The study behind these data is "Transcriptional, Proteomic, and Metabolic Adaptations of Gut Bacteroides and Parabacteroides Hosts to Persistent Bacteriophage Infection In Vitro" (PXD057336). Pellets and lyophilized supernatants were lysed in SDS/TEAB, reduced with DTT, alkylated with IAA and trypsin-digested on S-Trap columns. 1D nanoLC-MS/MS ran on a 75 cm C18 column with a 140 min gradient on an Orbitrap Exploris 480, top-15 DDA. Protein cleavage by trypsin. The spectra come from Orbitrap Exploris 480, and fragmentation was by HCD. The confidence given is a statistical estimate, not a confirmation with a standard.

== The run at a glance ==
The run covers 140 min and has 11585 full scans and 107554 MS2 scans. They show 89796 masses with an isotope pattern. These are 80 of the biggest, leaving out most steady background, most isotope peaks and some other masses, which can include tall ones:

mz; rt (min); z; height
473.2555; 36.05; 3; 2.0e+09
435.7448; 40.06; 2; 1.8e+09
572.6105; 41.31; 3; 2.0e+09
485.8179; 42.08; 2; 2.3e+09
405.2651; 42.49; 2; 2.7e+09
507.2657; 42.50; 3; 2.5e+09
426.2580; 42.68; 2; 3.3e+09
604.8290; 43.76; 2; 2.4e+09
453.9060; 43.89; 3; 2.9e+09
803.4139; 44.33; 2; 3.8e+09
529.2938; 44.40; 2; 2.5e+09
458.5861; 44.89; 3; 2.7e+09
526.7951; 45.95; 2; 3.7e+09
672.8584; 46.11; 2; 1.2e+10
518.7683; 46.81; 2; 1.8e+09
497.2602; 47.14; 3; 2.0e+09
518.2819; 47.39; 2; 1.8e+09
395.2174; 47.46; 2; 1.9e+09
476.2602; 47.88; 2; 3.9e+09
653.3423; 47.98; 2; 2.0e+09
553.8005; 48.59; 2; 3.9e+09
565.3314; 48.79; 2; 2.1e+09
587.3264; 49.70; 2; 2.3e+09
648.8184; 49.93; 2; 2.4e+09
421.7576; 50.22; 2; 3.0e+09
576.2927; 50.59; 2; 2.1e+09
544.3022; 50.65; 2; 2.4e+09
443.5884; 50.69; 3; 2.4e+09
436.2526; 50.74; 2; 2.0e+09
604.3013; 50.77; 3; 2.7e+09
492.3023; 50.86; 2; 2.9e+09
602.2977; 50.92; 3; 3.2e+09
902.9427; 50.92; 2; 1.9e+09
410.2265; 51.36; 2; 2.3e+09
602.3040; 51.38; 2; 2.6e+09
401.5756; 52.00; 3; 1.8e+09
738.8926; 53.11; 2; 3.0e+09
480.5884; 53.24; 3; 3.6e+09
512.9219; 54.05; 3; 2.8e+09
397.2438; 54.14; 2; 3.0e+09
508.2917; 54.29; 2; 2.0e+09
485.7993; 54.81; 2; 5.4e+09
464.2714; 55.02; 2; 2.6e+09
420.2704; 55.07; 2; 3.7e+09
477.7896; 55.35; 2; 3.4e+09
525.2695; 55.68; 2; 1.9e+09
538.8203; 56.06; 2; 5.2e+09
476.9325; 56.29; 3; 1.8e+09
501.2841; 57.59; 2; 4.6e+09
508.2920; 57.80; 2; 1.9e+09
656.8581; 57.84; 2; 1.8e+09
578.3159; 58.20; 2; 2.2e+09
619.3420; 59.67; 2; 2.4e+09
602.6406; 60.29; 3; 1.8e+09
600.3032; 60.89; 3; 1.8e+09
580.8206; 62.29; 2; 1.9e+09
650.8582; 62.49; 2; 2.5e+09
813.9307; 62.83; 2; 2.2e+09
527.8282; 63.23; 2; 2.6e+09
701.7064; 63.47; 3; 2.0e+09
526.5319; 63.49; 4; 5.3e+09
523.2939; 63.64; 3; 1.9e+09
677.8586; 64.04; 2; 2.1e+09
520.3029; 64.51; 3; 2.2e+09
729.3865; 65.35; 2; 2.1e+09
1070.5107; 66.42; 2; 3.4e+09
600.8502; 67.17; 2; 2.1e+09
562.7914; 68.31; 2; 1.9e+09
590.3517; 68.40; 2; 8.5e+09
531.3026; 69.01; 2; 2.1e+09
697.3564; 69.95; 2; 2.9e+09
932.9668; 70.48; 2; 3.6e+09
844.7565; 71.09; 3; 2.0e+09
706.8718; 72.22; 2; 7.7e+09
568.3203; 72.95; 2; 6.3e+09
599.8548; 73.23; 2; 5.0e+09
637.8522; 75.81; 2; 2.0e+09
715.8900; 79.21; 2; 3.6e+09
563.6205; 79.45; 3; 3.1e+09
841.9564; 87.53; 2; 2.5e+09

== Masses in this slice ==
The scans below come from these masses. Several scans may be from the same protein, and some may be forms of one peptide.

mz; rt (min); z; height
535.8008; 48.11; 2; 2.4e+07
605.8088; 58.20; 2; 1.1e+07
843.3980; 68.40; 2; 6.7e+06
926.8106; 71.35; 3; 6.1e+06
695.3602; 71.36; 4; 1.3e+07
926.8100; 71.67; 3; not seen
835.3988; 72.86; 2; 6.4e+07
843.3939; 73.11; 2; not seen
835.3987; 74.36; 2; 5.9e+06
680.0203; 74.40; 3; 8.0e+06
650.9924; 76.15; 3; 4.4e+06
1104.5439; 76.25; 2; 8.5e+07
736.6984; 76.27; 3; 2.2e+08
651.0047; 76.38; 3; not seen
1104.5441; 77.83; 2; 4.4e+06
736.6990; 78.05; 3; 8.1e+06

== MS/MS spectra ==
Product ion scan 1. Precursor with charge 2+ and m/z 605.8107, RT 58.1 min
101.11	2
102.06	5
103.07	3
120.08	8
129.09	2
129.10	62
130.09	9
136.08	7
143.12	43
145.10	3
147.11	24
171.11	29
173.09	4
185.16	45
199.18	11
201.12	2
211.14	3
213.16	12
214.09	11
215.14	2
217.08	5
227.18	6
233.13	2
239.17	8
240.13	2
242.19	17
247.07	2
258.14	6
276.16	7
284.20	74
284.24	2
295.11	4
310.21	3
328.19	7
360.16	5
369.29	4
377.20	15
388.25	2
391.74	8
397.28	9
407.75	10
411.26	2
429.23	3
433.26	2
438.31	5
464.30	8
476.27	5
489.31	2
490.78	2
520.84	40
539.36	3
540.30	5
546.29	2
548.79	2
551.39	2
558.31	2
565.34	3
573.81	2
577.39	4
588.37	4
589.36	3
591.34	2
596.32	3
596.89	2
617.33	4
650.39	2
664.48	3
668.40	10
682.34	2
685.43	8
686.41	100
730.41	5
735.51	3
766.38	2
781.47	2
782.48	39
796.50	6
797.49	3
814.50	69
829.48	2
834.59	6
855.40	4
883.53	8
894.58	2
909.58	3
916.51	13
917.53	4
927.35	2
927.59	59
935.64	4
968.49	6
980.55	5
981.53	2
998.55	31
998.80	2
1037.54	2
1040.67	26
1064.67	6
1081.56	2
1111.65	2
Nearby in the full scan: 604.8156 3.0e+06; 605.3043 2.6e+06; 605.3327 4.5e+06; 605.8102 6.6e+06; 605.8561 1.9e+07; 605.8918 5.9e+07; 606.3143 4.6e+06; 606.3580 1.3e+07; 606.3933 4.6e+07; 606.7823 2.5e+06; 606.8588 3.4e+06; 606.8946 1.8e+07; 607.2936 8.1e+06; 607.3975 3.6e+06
Proposed peptides: {"FM[Oxidation]SVLAQDGVK": 0.90}
Ions assigned:
- y(1)-H2O+, 129.10
- y(1)+, 147.11
- y(9)+, 916.51
- y(1)-NH3+, 130.09
- imm F, 120.08
- y(7)+, 730.41
- b(2)+, 295.11
- y(6)+, 617.33
- parent-CH4SO++, 573.81
- imm K, 101.11
- y(5)+, 546.29
- y(8)+, 829.48
Further peaks fit a co-eluting peptide: GIIIKPLVTEK (2+), giving b(2)+ 171.11, y(2)+ 276.16, b(3)+ 284.20, y(3)+ 377.20, b(4)+ 397.28, y(4)+ 476.27, y(5)+ 589.36, y(6)+ 686.41, b(7)+ 735.51, y(7)+ 814.50, b(8)+ 834.59, y(8)+ 927.59, b(9)+ 935.64, y(9)+ 1040.67, b(10)+ 1064.67

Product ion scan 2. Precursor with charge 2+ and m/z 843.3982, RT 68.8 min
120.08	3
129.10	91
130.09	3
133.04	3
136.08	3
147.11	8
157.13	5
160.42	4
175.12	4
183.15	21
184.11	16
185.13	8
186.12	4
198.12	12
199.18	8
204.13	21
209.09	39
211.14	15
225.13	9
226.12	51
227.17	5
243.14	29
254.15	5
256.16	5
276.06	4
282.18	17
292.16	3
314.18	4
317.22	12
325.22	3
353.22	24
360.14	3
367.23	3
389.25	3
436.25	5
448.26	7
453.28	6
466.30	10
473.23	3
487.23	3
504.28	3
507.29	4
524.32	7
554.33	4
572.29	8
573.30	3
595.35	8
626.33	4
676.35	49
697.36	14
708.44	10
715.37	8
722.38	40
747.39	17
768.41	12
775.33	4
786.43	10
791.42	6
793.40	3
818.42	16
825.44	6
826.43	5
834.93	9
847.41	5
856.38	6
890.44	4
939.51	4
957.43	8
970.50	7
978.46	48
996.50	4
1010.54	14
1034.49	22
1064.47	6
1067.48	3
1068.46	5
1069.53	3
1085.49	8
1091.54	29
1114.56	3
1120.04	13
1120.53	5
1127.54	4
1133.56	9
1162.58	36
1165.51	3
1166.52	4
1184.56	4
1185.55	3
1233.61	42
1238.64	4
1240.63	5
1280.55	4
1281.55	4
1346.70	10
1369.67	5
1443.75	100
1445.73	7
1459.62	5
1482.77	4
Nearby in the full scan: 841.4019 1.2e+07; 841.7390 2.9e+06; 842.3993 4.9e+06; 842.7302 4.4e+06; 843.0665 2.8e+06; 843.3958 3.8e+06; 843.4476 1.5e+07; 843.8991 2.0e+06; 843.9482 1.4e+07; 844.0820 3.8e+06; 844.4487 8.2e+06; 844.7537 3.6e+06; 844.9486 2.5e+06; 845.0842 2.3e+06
Proposed peptides: {"ILDC[Carbamidomethyl]VQTGYM[Oxidation]LNDK": 0.90}
Ions assigned:
- y(1)-H2O+, 129.10
- y(8)+, 957.43
- y(1)+, 147.11
- y(9)+, 1085.49
- a(2)+, 199.18
- y(7)+, 856.38
- y(12)+, 1459.62
- y(9)-NH3+, 1068.46
- b(2)+, 227.17
- y(10)+, 1184.56
- imm C(cam), 133.04
- imm Y, 136.08
- y(9)-H2O+, 1067.48
- y(1)-NH3+, 130.09
Further peaks fit a co-eluting peptide: NKPIAAIC[Carbamidomethyl]AAPMMLGK (2+), giving y(2)+ 204.13, b(2)+ 243.14, y(3)+ 317.22, y(4)+ 448.26, b(4)+ 453.28, b(5)+ 524.32, b(6)+ 595.35, y(6)+ 676.35, b(7)+ 708.44, y(7)+ 747.39, y(8)+ 818.42, b(9)+ 939.51, y(9)+ 978.46, b(10)+ 1010.54, y(10)+ 1091.54, y(11)+ 1162.58, y(12)+ 1233.61, b(12)+ 1238.64, y(13)+ 1346.70, b(13)+ 1369.67, y(14)+ 1443.75, b(14)+ 1482.77

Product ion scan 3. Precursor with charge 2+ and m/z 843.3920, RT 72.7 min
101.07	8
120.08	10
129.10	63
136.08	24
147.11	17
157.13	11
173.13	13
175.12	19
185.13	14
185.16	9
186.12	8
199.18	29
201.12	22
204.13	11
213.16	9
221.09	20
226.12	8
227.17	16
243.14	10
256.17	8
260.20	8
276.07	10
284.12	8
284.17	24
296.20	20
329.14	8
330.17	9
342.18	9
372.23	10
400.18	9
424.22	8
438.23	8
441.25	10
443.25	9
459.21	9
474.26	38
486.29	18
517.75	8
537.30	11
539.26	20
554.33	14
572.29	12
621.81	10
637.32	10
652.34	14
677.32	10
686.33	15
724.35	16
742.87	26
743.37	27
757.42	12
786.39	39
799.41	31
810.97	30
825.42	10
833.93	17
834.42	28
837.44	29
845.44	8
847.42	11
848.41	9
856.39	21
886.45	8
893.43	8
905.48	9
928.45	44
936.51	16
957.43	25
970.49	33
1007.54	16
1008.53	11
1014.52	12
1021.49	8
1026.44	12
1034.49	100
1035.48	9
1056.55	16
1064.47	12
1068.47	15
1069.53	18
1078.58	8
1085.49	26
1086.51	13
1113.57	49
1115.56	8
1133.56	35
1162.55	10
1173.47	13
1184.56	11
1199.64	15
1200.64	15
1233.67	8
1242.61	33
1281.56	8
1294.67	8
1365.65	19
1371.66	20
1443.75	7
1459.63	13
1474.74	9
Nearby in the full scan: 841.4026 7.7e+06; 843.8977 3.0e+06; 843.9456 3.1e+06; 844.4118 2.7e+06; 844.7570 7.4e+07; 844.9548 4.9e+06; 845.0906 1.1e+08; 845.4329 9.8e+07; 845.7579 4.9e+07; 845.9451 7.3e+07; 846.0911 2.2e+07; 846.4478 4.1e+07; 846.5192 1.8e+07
The same precursor as scan 2, but 4 min later. The peaks in common include scan 2's b(2)+, y(1)+, y(7)+, y(8)+, y(9)+, y(10)+ and y(12)+.
Proposed peptides: {"ILDC[Carbamidomethyl]VQTGYM[Oxidation]LNDK": 0.90}
Ions assigned:
- y(1)-H2O+, 129.10
- a(2)+, 199.18
- y(9)+, 1085.49
- y(8)+, 957.43
- imm Y, 136.08
- y(7)+, 856.39
- y(1)+, 147.11
- b(2)+, 227.17
- y(9)-NH3+, 1068.47
- y(12)+, 1459.63
- y(10)+, 1184.56
- imm Q, 101.07
- y(8)-CH4SO+, 893.43
- y(9)-CH4SO+, 1021.49
Further peaks fit a co-eluting peptide: IVAGNVVPLM[Oxidation]TSEGQR (2+), giving y(1)+ 175.12, b(2)+ 213.16, b(6)+ 554.33, y(6)+ 677.32, y(9)+ 1034.49, y(10)+ 1133.56, y(14)+ 1474.74

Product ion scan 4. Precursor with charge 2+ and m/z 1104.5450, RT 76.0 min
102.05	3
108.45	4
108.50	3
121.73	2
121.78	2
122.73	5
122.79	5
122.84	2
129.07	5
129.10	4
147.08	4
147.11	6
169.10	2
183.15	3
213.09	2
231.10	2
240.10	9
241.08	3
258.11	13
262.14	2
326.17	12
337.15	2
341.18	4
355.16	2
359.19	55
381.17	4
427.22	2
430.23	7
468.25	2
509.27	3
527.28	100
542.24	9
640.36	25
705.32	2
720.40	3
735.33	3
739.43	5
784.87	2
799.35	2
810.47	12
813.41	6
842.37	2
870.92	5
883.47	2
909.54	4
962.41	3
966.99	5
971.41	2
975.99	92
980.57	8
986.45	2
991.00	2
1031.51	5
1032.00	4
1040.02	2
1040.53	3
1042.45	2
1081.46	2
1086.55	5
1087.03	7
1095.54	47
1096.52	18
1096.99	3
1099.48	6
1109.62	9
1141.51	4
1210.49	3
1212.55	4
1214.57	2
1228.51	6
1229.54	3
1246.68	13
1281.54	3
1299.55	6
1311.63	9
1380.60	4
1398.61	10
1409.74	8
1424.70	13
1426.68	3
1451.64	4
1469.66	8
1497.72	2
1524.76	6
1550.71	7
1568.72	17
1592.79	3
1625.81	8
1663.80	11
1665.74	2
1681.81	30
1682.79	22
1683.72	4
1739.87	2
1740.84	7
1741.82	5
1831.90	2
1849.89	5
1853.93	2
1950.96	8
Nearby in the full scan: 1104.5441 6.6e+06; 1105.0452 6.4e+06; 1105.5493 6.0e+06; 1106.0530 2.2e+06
Proposed peptides: {"EQPLDTDYHEAVAVIPAPDK": 0.99}
Ions assigned:
- y(5)+, 527.28
- y(18)++, 975.99
- y(3)+, 359.19
- parent-H2O++, 1095.54
- b(15)+, 1681.81
- y(6)+, 640.36
- b(14)+, 1568.72
- b(2)+, 258.11
- y(12)+, 1246.68
- internal-PLD, 326.17
- y(8)+, 810.47
- b(15)-H2O+, 1663.80
- b(12)+, 1398.61
- y(11)+, 1109.62
- internal-PLDTD, 542.24
- b(2)-H2O+, 240.10
- y(13)+, 1409.74
- y(10)+, 980.57
- y(15)+, 1625.81
- b(13)+, 1469.66
- y(16)+, 1740.84
- b(14)-H2O+, 1550.71
- y(4)+, 430.23
- y(15)++, 813.41
- b(10)+, 1228.51
- y(14)+, 1524.76
- b(11)+, 1299.55
- y(1)+, 147.11
- y(16)++, 870.92
- b(17)+, 1849.89
- y(7)+, 739.43
- y(19)-NH3++, 1031.51
- y(18)-H2O++, 966.99
- y(3)-H2O+, 341.18
- b(12)-H2O+, 1380.60
- y(1)-H2O+, 129.10
- y(9)+, 909.54
- internal-PAPD, 381.17
- b(13)-H2O+, 1451.64
- y(19)++ 13C, 1040.53
- b(10)-H2O+, 1210.49
- b(8)+, 962.41
- b(2)-NH3+, 241.08
- b(11)-H2O+, 1281.54
- y(5)-H2O+, 509.27
- b(13)++, 735.33
- a(1)+, 102.05
- internal-PA, 169.10
- b(9)-H2O+, 1081.46
- internal-PLDT, 427.22
- b(3)+, 355.16
- internal-PD, 213.09
- b(3)-H2O+, 337.15
- y(2)+, 262.14
- b(17)-H2O+, 1831.90
- b(14)++, 784.87
- y(19)++, 1040.02
- y(17)+, 1853.93
- b(7)+, 799.35
- b(4)+, 468.25

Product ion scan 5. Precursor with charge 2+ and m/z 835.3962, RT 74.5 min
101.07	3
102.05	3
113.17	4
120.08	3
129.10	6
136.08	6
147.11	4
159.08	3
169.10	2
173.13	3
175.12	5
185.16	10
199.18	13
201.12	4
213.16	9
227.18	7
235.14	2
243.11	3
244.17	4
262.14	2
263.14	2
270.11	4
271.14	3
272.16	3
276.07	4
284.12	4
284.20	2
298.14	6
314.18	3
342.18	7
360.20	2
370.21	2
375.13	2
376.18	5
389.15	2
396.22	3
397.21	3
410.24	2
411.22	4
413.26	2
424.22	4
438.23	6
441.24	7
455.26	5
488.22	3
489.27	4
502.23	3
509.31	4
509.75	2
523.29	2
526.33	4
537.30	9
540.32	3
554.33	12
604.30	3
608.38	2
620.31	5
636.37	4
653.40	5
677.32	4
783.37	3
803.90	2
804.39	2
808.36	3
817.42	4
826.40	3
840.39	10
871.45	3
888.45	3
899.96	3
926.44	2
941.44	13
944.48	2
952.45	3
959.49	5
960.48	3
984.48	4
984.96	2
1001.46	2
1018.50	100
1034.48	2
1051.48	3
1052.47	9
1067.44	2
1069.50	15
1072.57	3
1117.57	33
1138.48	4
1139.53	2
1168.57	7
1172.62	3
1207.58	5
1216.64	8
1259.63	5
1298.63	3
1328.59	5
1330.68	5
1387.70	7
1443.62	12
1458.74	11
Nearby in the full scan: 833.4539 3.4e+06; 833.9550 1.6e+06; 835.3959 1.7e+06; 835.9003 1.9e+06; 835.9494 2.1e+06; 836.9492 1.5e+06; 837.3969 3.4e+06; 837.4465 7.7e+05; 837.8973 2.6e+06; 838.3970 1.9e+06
Against scan 3, this peptide measures about 15.99 Da lighter. Shared peaks include that scan's b(2)+ and y(1)+. Shifted by that mass: that scan's y(7)+ to 840.39, y(8)+ to 941.44, y(9)+ to 1069.50, y(10)+ to 1168.57, y(12)+ to 1443.62.
Proposed peptides: {"ILDC[Carbamidomethyl]VQTGYMLNDK": 0.99}
Ions assigned:
- y(9)+, 1069.50
- a(2)+, 199.18
- y(8)+, 941.44
- y(12)+, 1443.62
- y(7)+, 840.39
- y(9)-NH3+, 1052.47
- y(10)+, 1168.57
- b(2)+, 227.18
- y(1)-H2O+, 129.10
- imm Y, 136.08
- y(3)+, 376.18
- y(5)+, 620.31
- y(11)+, 1328.59
- y(1)+, 147.11
- y(9)-H2O+, 1051.48
- parent-H2O++, 826.40
- y(6)+, 783.37
- b(4)+, 502.23
- internal-LDC[Carbamidomethyl]V, 488.22
- imm Q, 101.07
- internal-DC[Carbamidomethyl]V, 375.13
- internal-LDC[Carbamidomethyl], 389.15
- y(2)+, 262.14
Further peaks fit a co-eluting peptide: IVAGNVVPLMTSEGQR (2+), giving y(1)+ 175.12, b(2)+ 213.16, b(3)+ 284.20, y(3)+ 360.20, b(5)+ 455.26, b(6)+ 554.33, b(7)+ 653.40, y(6)+ 677.32, y(7)+ 808.36, y(9)+ 1018.50, y(10)+ 1117.57, y(11)+ 1216.64, y(12)+ 1330.68, y(13)+ 1387.70, y(14)+ 1458.74

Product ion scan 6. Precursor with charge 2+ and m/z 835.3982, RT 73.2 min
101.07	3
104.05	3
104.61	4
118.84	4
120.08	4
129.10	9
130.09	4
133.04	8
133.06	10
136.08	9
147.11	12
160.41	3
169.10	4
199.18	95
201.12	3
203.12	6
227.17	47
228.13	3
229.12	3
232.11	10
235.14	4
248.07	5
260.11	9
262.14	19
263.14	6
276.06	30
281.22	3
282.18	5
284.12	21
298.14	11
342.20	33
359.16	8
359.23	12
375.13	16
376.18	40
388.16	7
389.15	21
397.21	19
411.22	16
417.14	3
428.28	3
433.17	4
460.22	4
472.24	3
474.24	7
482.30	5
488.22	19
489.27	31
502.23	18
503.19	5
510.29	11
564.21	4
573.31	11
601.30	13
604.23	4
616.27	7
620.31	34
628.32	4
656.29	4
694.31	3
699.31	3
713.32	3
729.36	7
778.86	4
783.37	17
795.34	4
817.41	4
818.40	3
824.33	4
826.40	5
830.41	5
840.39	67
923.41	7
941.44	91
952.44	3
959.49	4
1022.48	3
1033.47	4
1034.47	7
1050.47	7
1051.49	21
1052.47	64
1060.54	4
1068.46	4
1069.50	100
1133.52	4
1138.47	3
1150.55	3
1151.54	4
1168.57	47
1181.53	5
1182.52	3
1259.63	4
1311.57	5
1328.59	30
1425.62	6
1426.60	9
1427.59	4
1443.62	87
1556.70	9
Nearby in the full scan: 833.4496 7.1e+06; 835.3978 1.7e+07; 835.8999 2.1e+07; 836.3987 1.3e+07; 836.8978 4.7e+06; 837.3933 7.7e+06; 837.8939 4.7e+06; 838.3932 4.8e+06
The same precursor as scan 5. Shared peaks include scan 5's y(5)+, y(6)+, y(7)+, y(8)+, y(9)+, y(10)+, y(11)+ and y(12)+.
Proposed peptides: {"ILDC[Carbamidomethyl]VQTGYMLNDK": 0.99}
Ions assigned:
- y(9)+, 1069.50
- a(2)+, 199.18
- y(8)+, 941.44
- y(12)+, 1443.62
- y(7)+, 840.39
- y(9)-NH3+, 1052.47
- y(10)+, 1168.57
- b(2)+, 227.17
- y(3)+, 376.18
- y(5)+, 620.31
- b(3)+, 342.20
- y(4)+, 489.27
- internal-DC[Carbamidomethyl], 276.06
- y(11)+, 1328.59
- internal-LDC[Carbamidomethyl], 389.15
- y(9)-H2O+, 1051.49
- internal-LDC[Carbamidomethyl]V, 488.22
- y(2)+, 262.14
- b(4)+, 502.23
- y(6)+, 783.37
- internal-DC[Carbamidomethyl]V, 375.13
- b(5)+, 601.30
- y(1)+, 147.11
- a(5)+, 573.31
- internal-C[Carbamidomethyl]V-CO, 232.11
- y(12)-NH3+, 1426.60
- y(13)+, 1556.70
- internal-C[Carbamidomethyl]V, 260.11
- y(1)-H2O+, 129.10
- imm Y, 136.08
- y(3)-NH3+, 359.16
- imm C(cam), 133.04
- b(6)+, 729.36
- internal-C[Carbamidomethyl]VQ, 388.16
- y(12)-H2O+, 1425.62
- parent-H2O++, 826.40
- internal-DC[Carbamidomethyl]-CO, 248.07
- b(7)+, 830.41
- y(11)-NH3+, 1311.57
- internal-DC[Carbamidomethyl]VQ, 503.19
- b(10)+, 1181.53
- b(9)-NH3+, 1033.47
- y(10)-NH3+, 1151.54
- y(1)-NH3+, 130.09
- y(13)++, 778.86
- y(11)-NH3++, 656.29
- y(12)-H2O++, 713.32
- internal-LD, 229.12
- imm Q, 101.07
- internal-LD-CO, 201.12
- internal-VQ, 228.13
- imm M, 104.05
- y(10)-H2O+, 1150.55
- y(4)-NH3+, 472.24

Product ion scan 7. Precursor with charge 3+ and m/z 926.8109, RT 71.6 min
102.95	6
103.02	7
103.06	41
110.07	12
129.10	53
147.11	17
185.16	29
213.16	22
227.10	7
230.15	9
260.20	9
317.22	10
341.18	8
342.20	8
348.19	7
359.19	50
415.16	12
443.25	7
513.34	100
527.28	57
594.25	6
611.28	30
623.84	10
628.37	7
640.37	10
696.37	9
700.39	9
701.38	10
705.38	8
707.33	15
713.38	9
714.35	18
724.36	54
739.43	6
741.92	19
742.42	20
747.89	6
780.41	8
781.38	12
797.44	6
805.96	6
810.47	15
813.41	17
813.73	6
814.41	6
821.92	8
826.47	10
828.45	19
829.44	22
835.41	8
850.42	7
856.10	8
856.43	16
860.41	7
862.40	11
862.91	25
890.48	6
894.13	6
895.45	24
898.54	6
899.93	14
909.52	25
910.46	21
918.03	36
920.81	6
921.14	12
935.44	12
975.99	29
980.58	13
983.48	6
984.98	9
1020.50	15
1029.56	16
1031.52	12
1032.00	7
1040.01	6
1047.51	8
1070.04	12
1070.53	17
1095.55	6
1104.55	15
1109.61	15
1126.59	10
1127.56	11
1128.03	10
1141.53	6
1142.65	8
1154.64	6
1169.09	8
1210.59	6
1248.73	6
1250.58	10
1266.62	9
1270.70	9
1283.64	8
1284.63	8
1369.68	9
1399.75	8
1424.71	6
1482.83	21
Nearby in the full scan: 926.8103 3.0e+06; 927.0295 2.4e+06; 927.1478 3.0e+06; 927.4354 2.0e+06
Compared with scan 4, this peptide measures about 570.34 Da heavier. The peaks in common include scan 4's y(5)+, y(6)+, y(7)+, y(8)+, y(10)+, y(11)+, y(15)++ and y(18)++. Shifted by that mass, divided by the ion's charge: that scan's b(2)+ to 828.45 (b(7)+ here), b(7)+ to 1369.68 (b(12)+ here), b(13)++ to 1020.50 (b(18)++ here), b(14)++ to 1070.04 (b(19)++ here).
Proposed peptides: {"VIETKEQPLDTDYHEAVAVIPAPDK": 0.99}
Ions assigned:
- y(5)+, 527.28
- y(1)-H2O+, 129.10
- y(3)+, 359.19
- a(2)+, 185.16
- y(18)++, 975.99
- b(2)+, 213.16
- b(7)+, 828.45
- y(15)++, 813.41
- b(19)++ 13C, 1070.53
- y(1)+, 147.11
- y(23)+++ 13C, 856.43
- y(11)+, 1109.61
- b(18)++, 1020.50
- y(8)+, 810.47
- y(20)++, 1104.55
- b(15)++, 899.93
- y(10)+, 980.58
- imm H, 110.07
- y(19)-NH3++, 1031.52
- b(19)++, 1070.04
- b(16)++, 935.44
- parent-NH3+++, 921.14
- y(16)-NH3++, 862.40
- b(20)++, 1126.59
- y(6)+, 640.37
- y(12)++, 623.84
- b(12)+, 1369.68
- b(17)++, 984.98
- b(6)+, 700.39
- y(13)-H2O++, 696.37
- b(3)+, 342.20
- y(23)++, 1283.64
- b(14)++, 835.41
- y(3)-H2O+, 341.18
- y(13)++, 705.38
- y(23)+++, 856.10
- b(4)+, 443.25
- y(22)-NH3++, 1210.59
- y(20)-H2O++, 1095.55
- y(7)+, 739.43
- parent-H2O+++, 920.81

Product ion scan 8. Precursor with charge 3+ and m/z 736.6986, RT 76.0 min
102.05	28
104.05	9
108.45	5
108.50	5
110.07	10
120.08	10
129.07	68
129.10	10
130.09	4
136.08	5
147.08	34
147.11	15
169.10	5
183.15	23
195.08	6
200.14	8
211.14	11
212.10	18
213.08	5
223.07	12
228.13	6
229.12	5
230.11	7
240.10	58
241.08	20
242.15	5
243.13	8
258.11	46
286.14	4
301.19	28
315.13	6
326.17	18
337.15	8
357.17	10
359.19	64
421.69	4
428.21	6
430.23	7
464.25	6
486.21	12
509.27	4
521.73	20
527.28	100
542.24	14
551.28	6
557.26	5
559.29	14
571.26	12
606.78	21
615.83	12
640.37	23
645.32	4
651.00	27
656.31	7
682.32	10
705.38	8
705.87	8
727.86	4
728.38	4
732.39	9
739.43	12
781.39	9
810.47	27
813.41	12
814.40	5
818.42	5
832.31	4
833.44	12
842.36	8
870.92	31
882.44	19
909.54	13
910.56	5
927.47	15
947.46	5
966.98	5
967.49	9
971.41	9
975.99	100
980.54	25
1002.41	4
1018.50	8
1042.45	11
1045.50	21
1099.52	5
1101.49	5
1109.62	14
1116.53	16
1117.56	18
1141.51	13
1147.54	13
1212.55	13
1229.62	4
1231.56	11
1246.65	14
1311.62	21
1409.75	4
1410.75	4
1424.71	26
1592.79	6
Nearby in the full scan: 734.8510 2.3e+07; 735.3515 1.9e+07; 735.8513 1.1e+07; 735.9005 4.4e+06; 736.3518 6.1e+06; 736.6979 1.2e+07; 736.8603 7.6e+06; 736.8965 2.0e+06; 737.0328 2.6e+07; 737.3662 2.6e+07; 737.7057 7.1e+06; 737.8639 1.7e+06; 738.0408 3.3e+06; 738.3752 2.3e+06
The same neutral mass as scan 4, in a different charge state and at about the same time. The peaks in common include scan 4's y(7)+, y(8)+, y(9)+, y(11)+, y(13)+, y(15)++, y(16)++ and y(18)++.
Proposed peptides: {"EQPLDTDYHEAVAVIPAPDK": 0.99}
Ions assigned:
- y(18)++, 975.99
- y(5)+, 527.28
- y(3)+, 359.19
- b(2)-H2O+, 240.10
- b(2)+, 258.11
- y(16)++, 870.92
- a(1)+, 102.05
- y(18)+++, 651.00
- y(8)+, 810.47
- internal-PL-CO, 183.15
- y(6)+, 640.37
- b(2)-NH3+, 241.08
- internal-PLD, 326.17
- y(17)++, 927.47
- y(1)+, 147.11
- internal-PLDTD, 542.24
- y(11)+, 1109.62
- y(9)+, 909.54
- y(15)++, 813.41
- y(7)+, 739.43
- internal-PL, 211.14
- y(1)-H2O+, 129.10
- imm H, 110.07
- y(18)-NH3++, 967.49
- b(3)-H2O+, 337.15
- y(4)+, 430.23
- a(2)+, 230.11
- y(18)-H2O++, 966.98
- imm Y, 136.08
- internal-AVA, 242.15
- internal-PD, 213.08
- internal-PA, 169.10
- y(13)+ 13C, 1410.75
- y(13)+, 1409.75
- y(1)-NH3+, 130.09
- y(5)-H2O+, 509.27
Further peaks fit a co-eluting peptide: IDKLNQADSMIFTTENQLK (3+), giving b(2)+ 229.12, y(6)+ 732.39, y(7)+ 833.44, b(10)+ 1116.53, b(11)+ 1229.62

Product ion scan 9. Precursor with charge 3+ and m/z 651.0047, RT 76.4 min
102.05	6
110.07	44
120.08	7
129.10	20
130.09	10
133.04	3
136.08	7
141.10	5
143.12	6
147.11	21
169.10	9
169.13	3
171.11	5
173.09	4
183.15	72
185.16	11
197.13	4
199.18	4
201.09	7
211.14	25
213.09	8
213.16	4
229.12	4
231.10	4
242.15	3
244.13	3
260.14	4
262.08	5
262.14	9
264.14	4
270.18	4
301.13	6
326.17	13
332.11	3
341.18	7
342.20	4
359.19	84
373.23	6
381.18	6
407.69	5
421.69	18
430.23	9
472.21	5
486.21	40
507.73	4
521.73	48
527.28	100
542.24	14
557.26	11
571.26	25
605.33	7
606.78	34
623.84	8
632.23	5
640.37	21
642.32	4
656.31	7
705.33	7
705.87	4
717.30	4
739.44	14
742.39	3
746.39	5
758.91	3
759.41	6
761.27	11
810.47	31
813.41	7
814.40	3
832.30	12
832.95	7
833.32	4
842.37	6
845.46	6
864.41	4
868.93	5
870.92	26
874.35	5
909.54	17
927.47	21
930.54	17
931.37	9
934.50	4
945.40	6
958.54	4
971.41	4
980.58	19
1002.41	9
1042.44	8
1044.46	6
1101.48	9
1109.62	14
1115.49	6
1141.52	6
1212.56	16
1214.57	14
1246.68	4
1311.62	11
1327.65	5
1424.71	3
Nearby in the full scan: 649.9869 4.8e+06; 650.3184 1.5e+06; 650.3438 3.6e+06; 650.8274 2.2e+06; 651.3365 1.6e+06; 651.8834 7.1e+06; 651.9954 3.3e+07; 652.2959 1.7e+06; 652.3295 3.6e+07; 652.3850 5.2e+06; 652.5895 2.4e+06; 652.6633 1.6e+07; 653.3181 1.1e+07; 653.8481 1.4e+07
Relative to scan 8, this peptide measures about 257.08 Da lighter. Recurring here: scan 8's y(6)+, y(7)+, y(8)+, y(9)+, y(11)+, y(15)++, y(16)++ and y(17)++.
Proposed peptides: {"PLDTDYHEAVAVIPAPDK": 0.90}
Ions assigned:
- y(5)+, 527.28
- y(3)+, 359.19
- a(2)+, 183.15
- b(9)++, 521.73
- imm H, 110.07
- b(8)++, 486.21
- b(11)++, 606.78
- y(8)+, 810.47
- y(16)++, 870.92
- b(10)++, 571.26
- b(2)+, 211.14
- y(6)+, 640.37
- y(17)++, 927.47
- y(1)+, 147.11
- y(1)-H2O+, 129.10
- y(10)+, 980.58
- b(7)++, 421.69
- y(9)+, 909.54
- b(11)+, 1212.56
- y(11)+, 1109.62
- b(5)+, 542.24
- y(7)+, 739.44
- b(3)+, 326.17
- b(12)+, 1311.62
- internal-VI-CO, 185.16
- y(1)-NH3+, 130.09
- y(2)+, 262.14
- y(4)+, 430.23
- internal-PA, 169.10
- internal-PD, 213.09
- b(9)+, 1042.44
- y(12)++, 623.84
- b(12)++, 656.31
- y(3)-H2O+, 341.18
- internal-EA, 201.09
- imm Y, 136.08
- y(15)++, 813.41
- b(10)+, 1141.52
- internal-YH, 301.13
- imm E, 102.05
- b(7)+, 842.37
- internal-AV-CO, 143.12
- internal-PAPD, 381.18
- internal-PA-CO, 141.10
- internal-AV, 171.11
- internal-VI, 213.16
- internal-LD, 229.12
- y(5)++, 264.14
- internal-EA-CO, 173.09
- internal-VAV, 270.18
- y(12)+, 1246.68
- b(8)+, 971.41
- internal-AVA, 242.15
- internal-DTD, 332.11
- y(2)-H2O+, 244.13
- b(13)+, 1424.71

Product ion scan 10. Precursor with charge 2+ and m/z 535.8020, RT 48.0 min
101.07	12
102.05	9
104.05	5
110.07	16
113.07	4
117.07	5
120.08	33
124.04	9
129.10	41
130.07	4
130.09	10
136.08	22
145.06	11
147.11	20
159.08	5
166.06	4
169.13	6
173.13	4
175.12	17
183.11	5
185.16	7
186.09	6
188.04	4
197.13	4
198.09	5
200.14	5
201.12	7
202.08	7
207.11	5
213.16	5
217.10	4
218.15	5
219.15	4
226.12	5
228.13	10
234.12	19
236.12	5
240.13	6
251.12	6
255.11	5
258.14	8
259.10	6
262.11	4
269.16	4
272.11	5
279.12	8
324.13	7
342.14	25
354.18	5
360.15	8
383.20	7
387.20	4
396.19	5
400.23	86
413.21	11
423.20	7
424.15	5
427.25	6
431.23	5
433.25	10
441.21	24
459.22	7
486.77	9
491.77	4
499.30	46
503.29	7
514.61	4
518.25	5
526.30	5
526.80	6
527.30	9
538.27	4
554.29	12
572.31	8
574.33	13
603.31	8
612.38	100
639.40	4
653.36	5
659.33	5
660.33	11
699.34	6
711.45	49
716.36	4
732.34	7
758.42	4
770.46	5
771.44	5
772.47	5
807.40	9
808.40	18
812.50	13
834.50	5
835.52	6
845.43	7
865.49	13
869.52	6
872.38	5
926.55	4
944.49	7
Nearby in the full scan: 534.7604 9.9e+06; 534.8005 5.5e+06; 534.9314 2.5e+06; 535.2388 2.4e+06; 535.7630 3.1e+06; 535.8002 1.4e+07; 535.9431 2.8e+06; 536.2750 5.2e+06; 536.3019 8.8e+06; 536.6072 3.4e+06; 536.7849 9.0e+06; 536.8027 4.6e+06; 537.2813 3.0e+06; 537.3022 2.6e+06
Proposed peptides: {"SGGGTVLVPAGR": 0.99}
Ions assigned:
- y(6)+, 612.38
- y(4)+, 400.23
- y(7)+, 711.45
- y(5)+, 499.30
- b(5)-H2O+, 342.14
- b(6)-H2O+, 441.21
- y(1)+, 175.12
- y(8)+, 812.50
- b(7)-H2O+, 554.29
- b(2)+, 145.06
- internal-GTV, 258.14
- b(7)+, 572.31
- internal-VL-CO, 185.16
- b(6)+, 459.22
- y(4)-NH3+, 383.20
- internal-TV, 201.12
- b(3)+, 202.08
- b(4)+, 259.10
- y(9)+, 869.52
- parent-H2O++, 526.80
- internal-GTV-H2O, 240.13
- internal-VP-CO, 169.13
- internal-GT, 159.08
- internal-PAG, 226.12
- a(2)+, 117.07
- b(8)-H2O+, 653.36
- internal-VL, 213.16
- internal-TV-H2O, 183.11
- a(6)+, 431.23
- internal-VP, 197.13
- internal-TV-CO, 173.13

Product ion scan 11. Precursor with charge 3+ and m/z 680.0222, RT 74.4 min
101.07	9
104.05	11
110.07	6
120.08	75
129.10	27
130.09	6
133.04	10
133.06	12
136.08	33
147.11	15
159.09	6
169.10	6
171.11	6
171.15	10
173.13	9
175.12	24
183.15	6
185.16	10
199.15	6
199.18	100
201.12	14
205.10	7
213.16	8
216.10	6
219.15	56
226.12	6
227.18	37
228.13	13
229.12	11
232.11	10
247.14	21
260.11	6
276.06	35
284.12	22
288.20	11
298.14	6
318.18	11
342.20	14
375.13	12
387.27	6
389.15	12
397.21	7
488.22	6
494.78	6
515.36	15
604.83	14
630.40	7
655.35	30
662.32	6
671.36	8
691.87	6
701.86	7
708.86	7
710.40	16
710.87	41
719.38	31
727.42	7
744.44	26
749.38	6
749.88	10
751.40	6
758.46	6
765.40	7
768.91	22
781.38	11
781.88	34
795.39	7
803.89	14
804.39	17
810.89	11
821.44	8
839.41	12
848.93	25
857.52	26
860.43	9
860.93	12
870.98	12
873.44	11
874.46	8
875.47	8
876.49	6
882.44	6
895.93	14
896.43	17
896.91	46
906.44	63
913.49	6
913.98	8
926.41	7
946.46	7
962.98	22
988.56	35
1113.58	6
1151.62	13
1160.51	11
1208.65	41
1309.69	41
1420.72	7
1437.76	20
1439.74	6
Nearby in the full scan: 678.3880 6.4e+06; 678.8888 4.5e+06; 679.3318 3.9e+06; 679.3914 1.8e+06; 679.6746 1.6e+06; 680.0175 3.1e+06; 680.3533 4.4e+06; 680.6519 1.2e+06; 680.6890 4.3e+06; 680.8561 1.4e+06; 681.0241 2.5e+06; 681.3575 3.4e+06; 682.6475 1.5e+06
Compared with scan 6, this peptide measures about 368.26 Da heavier. Recurring here: that scan's b(2)+ and b(3)+. Shifted by that mass: scan 6's y(1)+ to 515.36 (y(4)+ here), y(3)+ to 744.44 (y(6)+ here), y(4)+ to 857.52 (y(7)+ here), y(5)+ to 988.56 (y(8)+ here), y(6)+ to 1151.62 (y(9)+ here).
Proposed peptides: {"ILDC[Carbamidomethyl]VQTGYMLNDKVIR": 0.99}
Ions assigned:
- a(2)+, 199.18
- y(15)++, 906.44
- y(10)+, 1208.65
- y(12)-NH3++, 710.87
- y(11)+, 1309.69
- b(2)+, 227.18
- internal-DC[Carbamidomethyl], 276.06
- y(8)+, 988.56
- imm Y, 136.08
- y(12)++, 719.38
- y(11)++, 655.35
- y(7)+, 857.52
- y(6)+, 744.44
- y(14)++, 848.93
- y(1)+, 175.12
- y(13)++, 768.91
- y(16)++, 962.98
- y(12)+, 1437.76
- y(4)+, 515.36
- internal-LD-CO, 201.12
- y(10)++, 604.83
- b(3)+, 342.20
- internal-VQ, 228.13
- y(9)+, 1151.62
- internal-DC[Carbamidomethyl]V, 375.13
- internal-LDC[Carbamidomethyl], 389.15
- imm M, 104.05
- internal-LD, 229.12
- y(2)+, 288.20
- internal-VI-CO, 185.16
- imm C(cam), 133.04
- internal-C[Carbamidomethyl]V-CO, 232.11
- imm Q, 101.07
- internal-VI, 213.16
- y(12)-NH3+, 1420.72
- y(8)++, 494.78
- internal-C[Carbamidomethyl]V, 260.11
- y(3)+, 387.27
- internal-LDC[Carbamidomethyl]V, 488.22

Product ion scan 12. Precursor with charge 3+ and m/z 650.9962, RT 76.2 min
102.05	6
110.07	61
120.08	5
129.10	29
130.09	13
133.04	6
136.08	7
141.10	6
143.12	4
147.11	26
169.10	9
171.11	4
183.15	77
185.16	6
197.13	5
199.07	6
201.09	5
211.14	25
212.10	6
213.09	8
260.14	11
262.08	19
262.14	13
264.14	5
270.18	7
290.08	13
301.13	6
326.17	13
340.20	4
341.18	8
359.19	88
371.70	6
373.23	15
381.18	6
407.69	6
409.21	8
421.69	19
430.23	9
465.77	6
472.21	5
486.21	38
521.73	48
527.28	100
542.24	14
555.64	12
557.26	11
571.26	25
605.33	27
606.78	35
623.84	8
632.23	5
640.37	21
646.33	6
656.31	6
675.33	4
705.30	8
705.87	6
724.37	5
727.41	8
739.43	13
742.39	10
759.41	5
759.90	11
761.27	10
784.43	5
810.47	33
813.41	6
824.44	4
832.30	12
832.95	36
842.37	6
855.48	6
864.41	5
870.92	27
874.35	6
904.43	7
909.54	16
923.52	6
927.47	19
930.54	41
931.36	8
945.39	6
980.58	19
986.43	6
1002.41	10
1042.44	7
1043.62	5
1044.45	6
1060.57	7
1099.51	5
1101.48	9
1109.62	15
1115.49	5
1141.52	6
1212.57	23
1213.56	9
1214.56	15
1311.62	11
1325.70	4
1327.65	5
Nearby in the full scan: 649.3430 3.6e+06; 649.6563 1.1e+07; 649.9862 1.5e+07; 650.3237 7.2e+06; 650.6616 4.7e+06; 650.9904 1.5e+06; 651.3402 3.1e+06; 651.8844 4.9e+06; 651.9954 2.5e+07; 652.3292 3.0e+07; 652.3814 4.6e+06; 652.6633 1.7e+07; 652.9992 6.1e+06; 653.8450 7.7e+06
Same precursor as scan 9 and at about the same time. Shared peaks include that scan's y(8)+, y(9)+, y(10)+, y(11)+, y(12)++, y(15)++, y(16)++ and y(17)++.
Proposed peptides: {"PLDTDYHEAVAVIPAPDK": 0.99}
Ions assigned:
- y(5)+, 527.28
- y(3)+, 359.19
- a(2)+, 183.15
- imm H, 110.07
- b(9)++, 521.73
- b(8)++, 486.21
- b(11)++, 606.78
- y(8)+, 810.47
- y(1)-H2O+, 129.10
- y(16)++, 870.92
- y(1)+, 147.11
- b(2)+, 211.14
- b(10)++, 571.26
- y(6)+, 640.37
- y(10)+, 980.58
- y(17)++, 927.47
- b(7)++, 421.69
- y(9)+, 909.54
- y(11)+, 1109.62
- b(5)+, 542.24
- b(3)+, 326.17
- y(7)+, 739.43
- y(2)+, 262.14
- y(1)-NH3+, 130.09
- b(12)+, 1311.62
- y(4)+, 430.23
- internal-PA, 169.10
- y(3)-H2O+, 341.18
- b(6)+, 705.30
- y(12)++, 623.84
- b(4)-H2O+, 409.21
- internal-PD, 213.09
- b(9)+, 1042.44
- imm Y, 136.08
- internal-VAV, 270.18
- internal-PA-CO, 141.10
- internal-YH, 301.13
- b(12)++, 656.31
- internal-PAPD, 381.18
- b(10)+, 1141.52
- imm E, 102.05
- y(15)++, 813.41
- b(7)+, 842.37
- internal-EA, 201.09
- y(5)++, 264.14
- internal-AV, 171.11
- internal-AV-CO, 143.12

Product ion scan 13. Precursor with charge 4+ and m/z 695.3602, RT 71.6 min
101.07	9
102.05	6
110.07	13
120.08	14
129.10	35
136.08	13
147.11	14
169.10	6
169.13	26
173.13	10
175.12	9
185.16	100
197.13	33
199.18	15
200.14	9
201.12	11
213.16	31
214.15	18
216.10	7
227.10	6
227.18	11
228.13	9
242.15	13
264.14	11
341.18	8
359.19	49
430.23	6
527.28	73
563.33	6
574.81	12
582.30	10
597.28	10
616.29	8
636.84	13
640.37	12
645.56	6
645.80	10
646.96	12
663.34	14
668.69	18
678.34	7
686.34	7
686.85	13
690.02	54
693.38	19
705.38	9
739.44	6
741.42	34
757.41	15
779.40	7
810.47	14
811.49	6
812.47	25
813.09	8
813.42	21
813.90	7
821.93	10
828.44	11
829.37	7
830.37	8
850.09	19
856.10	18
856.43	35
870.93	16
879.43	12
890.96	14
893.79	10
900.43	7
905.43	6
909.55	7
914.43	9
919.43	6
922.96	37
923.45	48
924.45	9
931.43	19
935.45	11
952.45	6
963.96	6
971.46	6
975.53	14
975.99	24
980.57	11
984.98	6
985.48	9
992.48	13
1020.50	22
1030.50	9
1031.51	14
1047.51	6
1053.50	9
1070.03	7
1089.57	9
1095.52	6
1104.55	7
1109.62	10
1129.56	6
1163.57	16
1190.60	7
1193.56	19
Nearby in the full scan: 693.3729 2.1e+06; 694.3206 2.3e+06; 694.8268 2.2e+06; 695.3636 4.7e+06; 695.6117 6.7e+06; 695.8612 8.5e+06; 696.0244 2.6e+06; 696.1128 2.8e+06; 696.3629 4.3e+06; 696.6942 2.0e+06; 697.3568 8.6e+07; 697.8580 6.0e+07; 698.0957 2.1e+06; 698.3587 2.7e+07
The same neutral mass as scan 7, in a different charge state and at about the same time. The peaks in common include that scan's y(8)+, y(10)+, y(11)+, y(13)++, y(15)++, y(18)++, y(20)++ and y(23)+++.
Proposed peptides: {"VIETKEQPLDTDYHEAVAVIPAPDK": 0.99}
Ions assigned:
- a(2)+, 185.16
- y(5)+, 527.28
- y(3)+, 359.19
- y(23)+++ 13C, 856.43
- y(1)-H2O+, 129.10
- b(2)+, 213.16
- y(18)++, 975.99
- b(18)++, 1020.50
- y(15)++, 813.42
- y(23)+++, 856.10
- y(16)++, 870.93
- y(8)+, 810.47
- y(1)+, 147.11
- y(19)-NH3++, 1031.51
- imm H, 110.07
- imm Y, 136.08
- internal-AVA, 242.15
- y(6)+, 640.37
- b(7)+, 828.44
- y(5)++, 264.14
- b(16)++, 935.45
- y(10)+, 980.57
- y(11)+, 1109.62
- y(24)+++, 893.79
- b(17)++ 13C, 985.48
- y(13)++, 705.38
- imm Q, 101.07
- y(3)-H2O+, 341.18
- b(19)++, 1070.03
- y(21)+++, 779.40
- y(20)++, 1104.55
- y(7)+, 739.44
- y(4)+, 430.23
- imm E, 102.05
- b(17)++, 984.98

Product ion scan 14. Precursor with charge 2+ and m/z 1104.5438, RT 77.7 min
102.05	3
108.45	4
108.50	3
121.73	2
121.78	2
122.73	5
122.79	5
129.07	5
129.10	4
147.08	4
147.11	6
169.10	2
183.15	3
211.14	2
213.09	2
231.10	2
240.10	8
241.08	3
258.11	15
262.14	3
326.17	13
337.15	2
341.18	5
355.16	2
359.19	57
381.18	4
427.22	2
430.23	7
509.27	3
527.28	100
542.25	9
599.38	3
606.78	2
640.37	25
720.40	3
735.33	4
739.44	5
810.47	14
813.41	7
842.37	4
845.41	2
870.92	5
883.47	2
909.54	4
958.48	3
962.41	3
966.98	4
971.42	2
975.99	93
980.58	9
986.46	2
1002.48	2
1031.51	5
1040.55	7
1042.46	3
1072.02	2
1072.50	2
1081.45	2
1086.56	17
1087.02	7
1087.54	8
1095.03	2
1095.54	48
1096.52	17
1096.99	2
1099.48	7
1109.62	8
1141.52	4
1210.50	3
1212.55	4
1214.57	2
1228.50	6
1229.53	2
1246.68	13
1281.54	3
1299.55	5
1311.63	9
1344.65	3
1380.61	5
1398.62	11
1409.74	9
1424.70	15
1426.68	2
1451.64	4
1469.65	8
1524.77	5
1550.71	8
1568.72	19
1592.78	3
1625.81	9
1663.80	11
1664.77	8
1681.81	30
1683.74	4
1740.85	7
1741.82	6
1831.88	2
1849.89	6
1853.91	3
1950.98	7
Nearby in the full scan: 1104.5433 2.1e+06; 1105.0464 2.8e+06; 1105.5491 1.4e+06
Same neutral mass as scan 8, at another charge, but 2 min later. The peaks in common include that scan's y(7)+, y(8)+, y(9)+, y(11)+, y(13)+, y(15)++, y(16)++ and y(18)++.
Proposed peptides: {"EQPLDTDYHEAVAVIPAPDK": 0.99}
Ions assigned:
- y(5)+, 527.28
- y(18)++, 975.99
- y(3)+, 359.19
- parent-H2O++, 1095.54
- b(15)+, 1681.81
- y(6)+, 640.37
- b(14)+, 1568.72
- b(2)+, 258.11
- y(8)+, 810.47
- y(12)+, 1246.68
- internal-PLD, 326.17
- b(15)-H2O+, 1663.80
- b(12)+, 1398.62
- y(15)+, 1625.81
- internal-PLDTD, 542.25
- y(13)+, 1409.74
- y(10)+, 980.58
- b(13)+, 1469.65
- y(11)+, 1109.62
- b(2)-H2O+, 240.10
- b(14)-H2O+, 1550.71
- b(15)-NH3+, 1664.77
- y(18)+, 1950.98
- y(16)+, 1740.85
- y(4)+, 430.23
- y(15)++, 813.41
- y(1)+, 147.11
- b(17)+, 1849.89
- b(10)+, 1228.50
- b(11)+, 1299.55
- y(14)+, 1524.77
- b(12)-H2O+, 1380.61
- y(7)+, 739.44
- y(16)++, 870.92
- y(3)-H2O+, 341.18
- y(18)-H2O++, 966.98
- internal-PAPD, 381.18
- b(13)++, 735.33
- y(9)+, 909.54
- y(1)-H2O+, 129.10
- b(13)-H2O+, 1451.64
- b(8)+, 962.41
- b(11)-H2O+, 1281.54
- internal-PL-CO, 183.15
- a(1)+, 102.05
- b(10)-H2O+, 1210.50
- y(5)-H2O+, 509.27
- y(2)+, 262.14
- b(2)-NH3+, 241.08
- internal-PA, 169.10
- b(3)+, 355.16
- internal-PD, 213.09
- internal-PLDT, 427.22
- b(3)-H2O+, 337.15
- b(17)-H2O+, 1831.88
- internal-PL, 211.14

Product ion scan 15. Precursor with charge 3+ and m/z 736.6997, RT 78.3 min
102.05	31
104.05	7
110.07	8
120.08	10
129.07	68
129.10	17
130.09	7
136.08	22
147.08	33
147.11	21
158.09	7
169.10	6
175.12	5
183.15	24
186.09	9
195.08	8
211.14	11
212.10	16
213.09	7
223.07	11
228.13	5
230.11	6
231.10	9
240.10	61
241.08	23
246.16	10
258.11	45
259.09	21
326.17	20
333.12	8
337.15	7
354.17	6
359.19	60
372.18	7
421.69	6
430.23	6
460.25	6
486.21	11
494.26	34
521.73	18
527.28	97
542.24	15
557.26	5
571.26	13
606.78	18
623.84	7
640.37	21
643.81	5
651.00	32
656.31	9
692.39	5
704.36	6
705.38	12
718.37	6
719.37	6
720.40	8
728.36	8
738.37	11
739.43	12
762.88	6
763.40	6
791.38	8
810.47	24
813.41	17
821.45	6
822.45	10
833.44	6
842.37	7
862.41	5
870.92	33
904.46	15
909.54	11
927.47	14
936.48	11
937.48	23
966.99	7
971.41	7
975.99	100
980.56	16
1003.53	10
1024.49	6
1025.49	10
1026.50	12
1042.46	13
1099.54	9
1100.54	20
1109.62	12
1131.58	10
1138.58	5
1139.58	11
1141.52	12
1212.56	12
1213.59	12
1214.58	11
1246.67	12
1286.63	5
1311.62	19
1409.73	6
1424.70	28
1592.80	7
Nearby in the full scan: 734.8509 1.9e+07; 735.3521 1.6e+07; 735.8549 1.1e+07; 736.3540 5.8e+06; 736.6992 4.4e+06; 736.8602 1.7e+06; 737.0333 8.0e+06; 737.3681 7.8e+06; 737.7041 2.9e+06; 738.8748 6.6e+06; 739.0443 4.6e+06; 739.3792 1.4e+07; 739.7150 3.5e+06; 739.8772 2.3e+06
The same neutral mass as scan 4, at another charge, but 2 min later. The peaks in common include scan 4's y(8)+, y(9)+, y(11)+, y(12)+, y(13)+, y(15)++, y(16)++ and y(18)++.
Proposed peptides: {"EQPLDTDYHEAVAVIPAPDK": 0.99}
Ions assigned:
- y(18)++, 975.99
- y(5)+, 527.28
- b(2)-H2O+, 240.10
- y(3)+, 359.19
- b(2)+, 258.11
- y(16)++, 870.92
- y(18)+++, 651.00
- a(1)+, 102.05
- y(8)+, 810.47
- internal-PL-CO, 183.15
- b(2)-NH3+, 241.08
- imm Y, 136.08
- y(1)+, 147.11
- y(6)+, 640.37
- internal-PLD, 326.17
- y(15)++, 813.41
- y(1)-H2O+, 129.10
- internal-PLDTD, 542.24
- y(17)++, 927.47
- y(13)++, 705.38
- y(11)+, 1109.62
- y(7)+, 739.43
- y(12)+, 1246.67
- internal-PL, 211.14
- y(9)+, 909.54
- imm H, 110.07
- y(12)++, 623.84
- internal-PD, 213.09
- y(1)-NH3+, 130.09
- y(18)-H2O++, 966.99
- b(3)-H2O+, 337.15
- y(13)+, 1409.73
- y(4)+, 430.23
- a(2)+, 230.11
- internal-PA, 169.10
- y(14)++, 762.88
- y(16)-NH3++, 862.41
Further peaks fit a co-eluting peptide: EELYDTFIQNAK (2+), giving b(2)+ 259.09, b(3)+ 372.18, y(4)+ 460.25, y(6)+ 720.40, y(7)+ 821.45, y(8)+ 936.48, y(9)+ 1099.54

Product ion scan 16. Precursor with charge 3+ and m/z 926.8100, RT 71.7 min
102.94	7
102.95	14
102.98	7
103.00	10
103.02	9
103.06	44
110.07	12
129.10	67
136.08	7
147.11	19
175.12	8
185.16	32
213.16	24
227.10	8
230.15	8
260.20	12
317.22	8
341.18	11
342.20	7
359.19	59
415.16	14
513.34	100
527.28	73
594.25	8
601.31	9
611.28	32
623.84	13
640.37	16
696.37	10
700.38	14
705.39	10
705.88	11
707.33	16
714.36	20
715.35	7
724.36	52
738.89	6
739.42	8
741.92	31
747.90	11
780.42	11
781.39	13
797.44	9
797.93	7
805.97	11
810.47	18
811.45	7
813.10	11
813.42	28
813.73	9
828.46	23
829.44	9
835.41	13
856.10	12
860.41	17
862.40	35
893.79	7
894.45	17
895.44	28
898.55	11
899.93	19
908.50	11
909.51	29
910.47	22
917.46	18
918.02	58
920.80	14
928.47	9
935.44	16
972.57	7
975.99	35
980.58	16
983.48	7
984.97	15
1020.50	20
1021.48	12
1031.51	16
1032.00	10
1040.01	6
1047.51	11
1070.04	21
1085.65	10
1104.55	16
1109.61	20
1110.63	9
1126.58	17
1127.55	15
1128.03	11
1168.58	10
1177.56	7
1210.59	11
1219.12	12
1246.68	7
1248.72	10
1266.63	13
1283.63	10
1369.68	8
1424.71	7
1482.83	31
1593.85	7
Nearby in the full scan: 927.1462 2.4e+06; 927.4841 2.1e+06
Same precursor as scan 7 and at about the same time. Shared peaks include scan 7's y(11)+, y(12)++, y(13)++, y(15)++, y(18)++, y(20)++, y(23)++ and y(23)+++.
Proposed peptides: {"VIETKEQPLDTDYHEAVAVIPAPDK": 0.99}
Ions assigned:
- y(5)+, 527.28
- y(1)-H2O+, 129.10
- y(3)+, 359.19
- y(18)++, 975.99
- y(16)-NH3++, 862.40
- a(2)+, 185.16
- y(15)++, 813.42
- b(2)+, 213.16
- b(7)+, 828.46
- b(19)++, 1070.04
- y(11)+, 1109.61
- b(18)++, 1020.50
- y(1)+, 147.11
- b(15)++, 899.93
- y(8)+, 810.47
- b(20)++, 1126.58
- y(19)-NH3++, 1031.51
- y(10)+, 980.58
- y(6)+, 640.37
- y(20)++, 1104.55
- b(16)++, 935.44
- b(17)++, 984.97
- b(6)+, 700.38
- parent-H2O+++, 920.80
- y(12)++, 623.84
- b(14)++, 835.41
- y(23)+++, 856.10
- imm H, 110.07
- y(22)++, 1219.12
- y(3)-H2O+, 341.18
- y(22)-NH3++, 1210.59
- y(13)++, 705.39
- y(23)++, 1283.63
- y(13)-H2O++, 696.37
- y(21)++, 1168.58
- b(12)+, 1369.68
- y(7)+, 739.42
- internal-TK, 230.15
- y(12)+, 1246.68
- y(24)+++, 893.79
- b(3)+, 342.20
- imm Y, 136.08
- y(19)++, 1040.01

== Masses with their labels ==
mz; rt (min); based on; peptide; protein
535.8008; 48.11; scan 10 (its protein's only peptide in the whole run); SGGGTVLVPAGR; Polygalacturonase (A0A6N2TQB6) (rests on one peptide)
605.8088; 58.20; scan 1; FM[Oxidation]SVLAQDGVK; grpE
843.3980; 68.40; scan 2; ILDC[Carbamidomethyl]VQTGYM[Oxidation]LNDK; grpE
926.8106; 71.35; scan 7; VIETKEQPLDTDYHEAVAVIPAPDK; grpE
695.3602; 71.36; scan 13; VIETKEQPLDTDYHEAVAVIPAPDK; grpE
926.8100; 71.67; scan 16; VIETKEQPLDTDYHEAVAVIPAPDK; grpE
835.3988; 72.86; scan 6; ILDC[Carbamidomethyl]VQTGYMLNDK; grpE
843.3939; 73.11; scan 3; ILDC[Carbamidomethyl]VQTGYM[Oxidation]LNDK; grpE
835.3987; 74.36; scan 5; ILDC[Carbamidomethyl]VQTGYMLNDK; grpE
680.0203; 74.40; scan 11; ILDC[Carbamidomethyl]VQTGYMLNDKVIR; grpE
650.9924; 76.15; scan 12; PLDTDYHEAVAVIPAPDK; grpE
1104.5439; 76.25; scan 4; EQPLDTDYHEAVAVIPAPDK; grpE
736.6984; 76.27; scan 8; EQPLDTDYHEAVAVIPAPDK; grpE
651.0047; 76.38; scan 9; PLDTDYHEAVAVIPAPDK; grpE
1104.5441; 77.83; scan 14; EQPLDTDYHEAVAVIPAPDK; grpE
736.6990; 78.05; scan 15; EQPLDTDYHEAVAVIPAPDK; grpE

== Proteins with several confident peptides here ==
- Scans 1, 2, 3, 4, 5, 6, 7, 8, 9, 11, 12, 13, 14, 15 and 16: 6 peptides of Protein GrpE (grpE, A0A412PC11, Bacteroides intestinalis). These scans cover residues 145-180 and 186-202 of its 210 residues.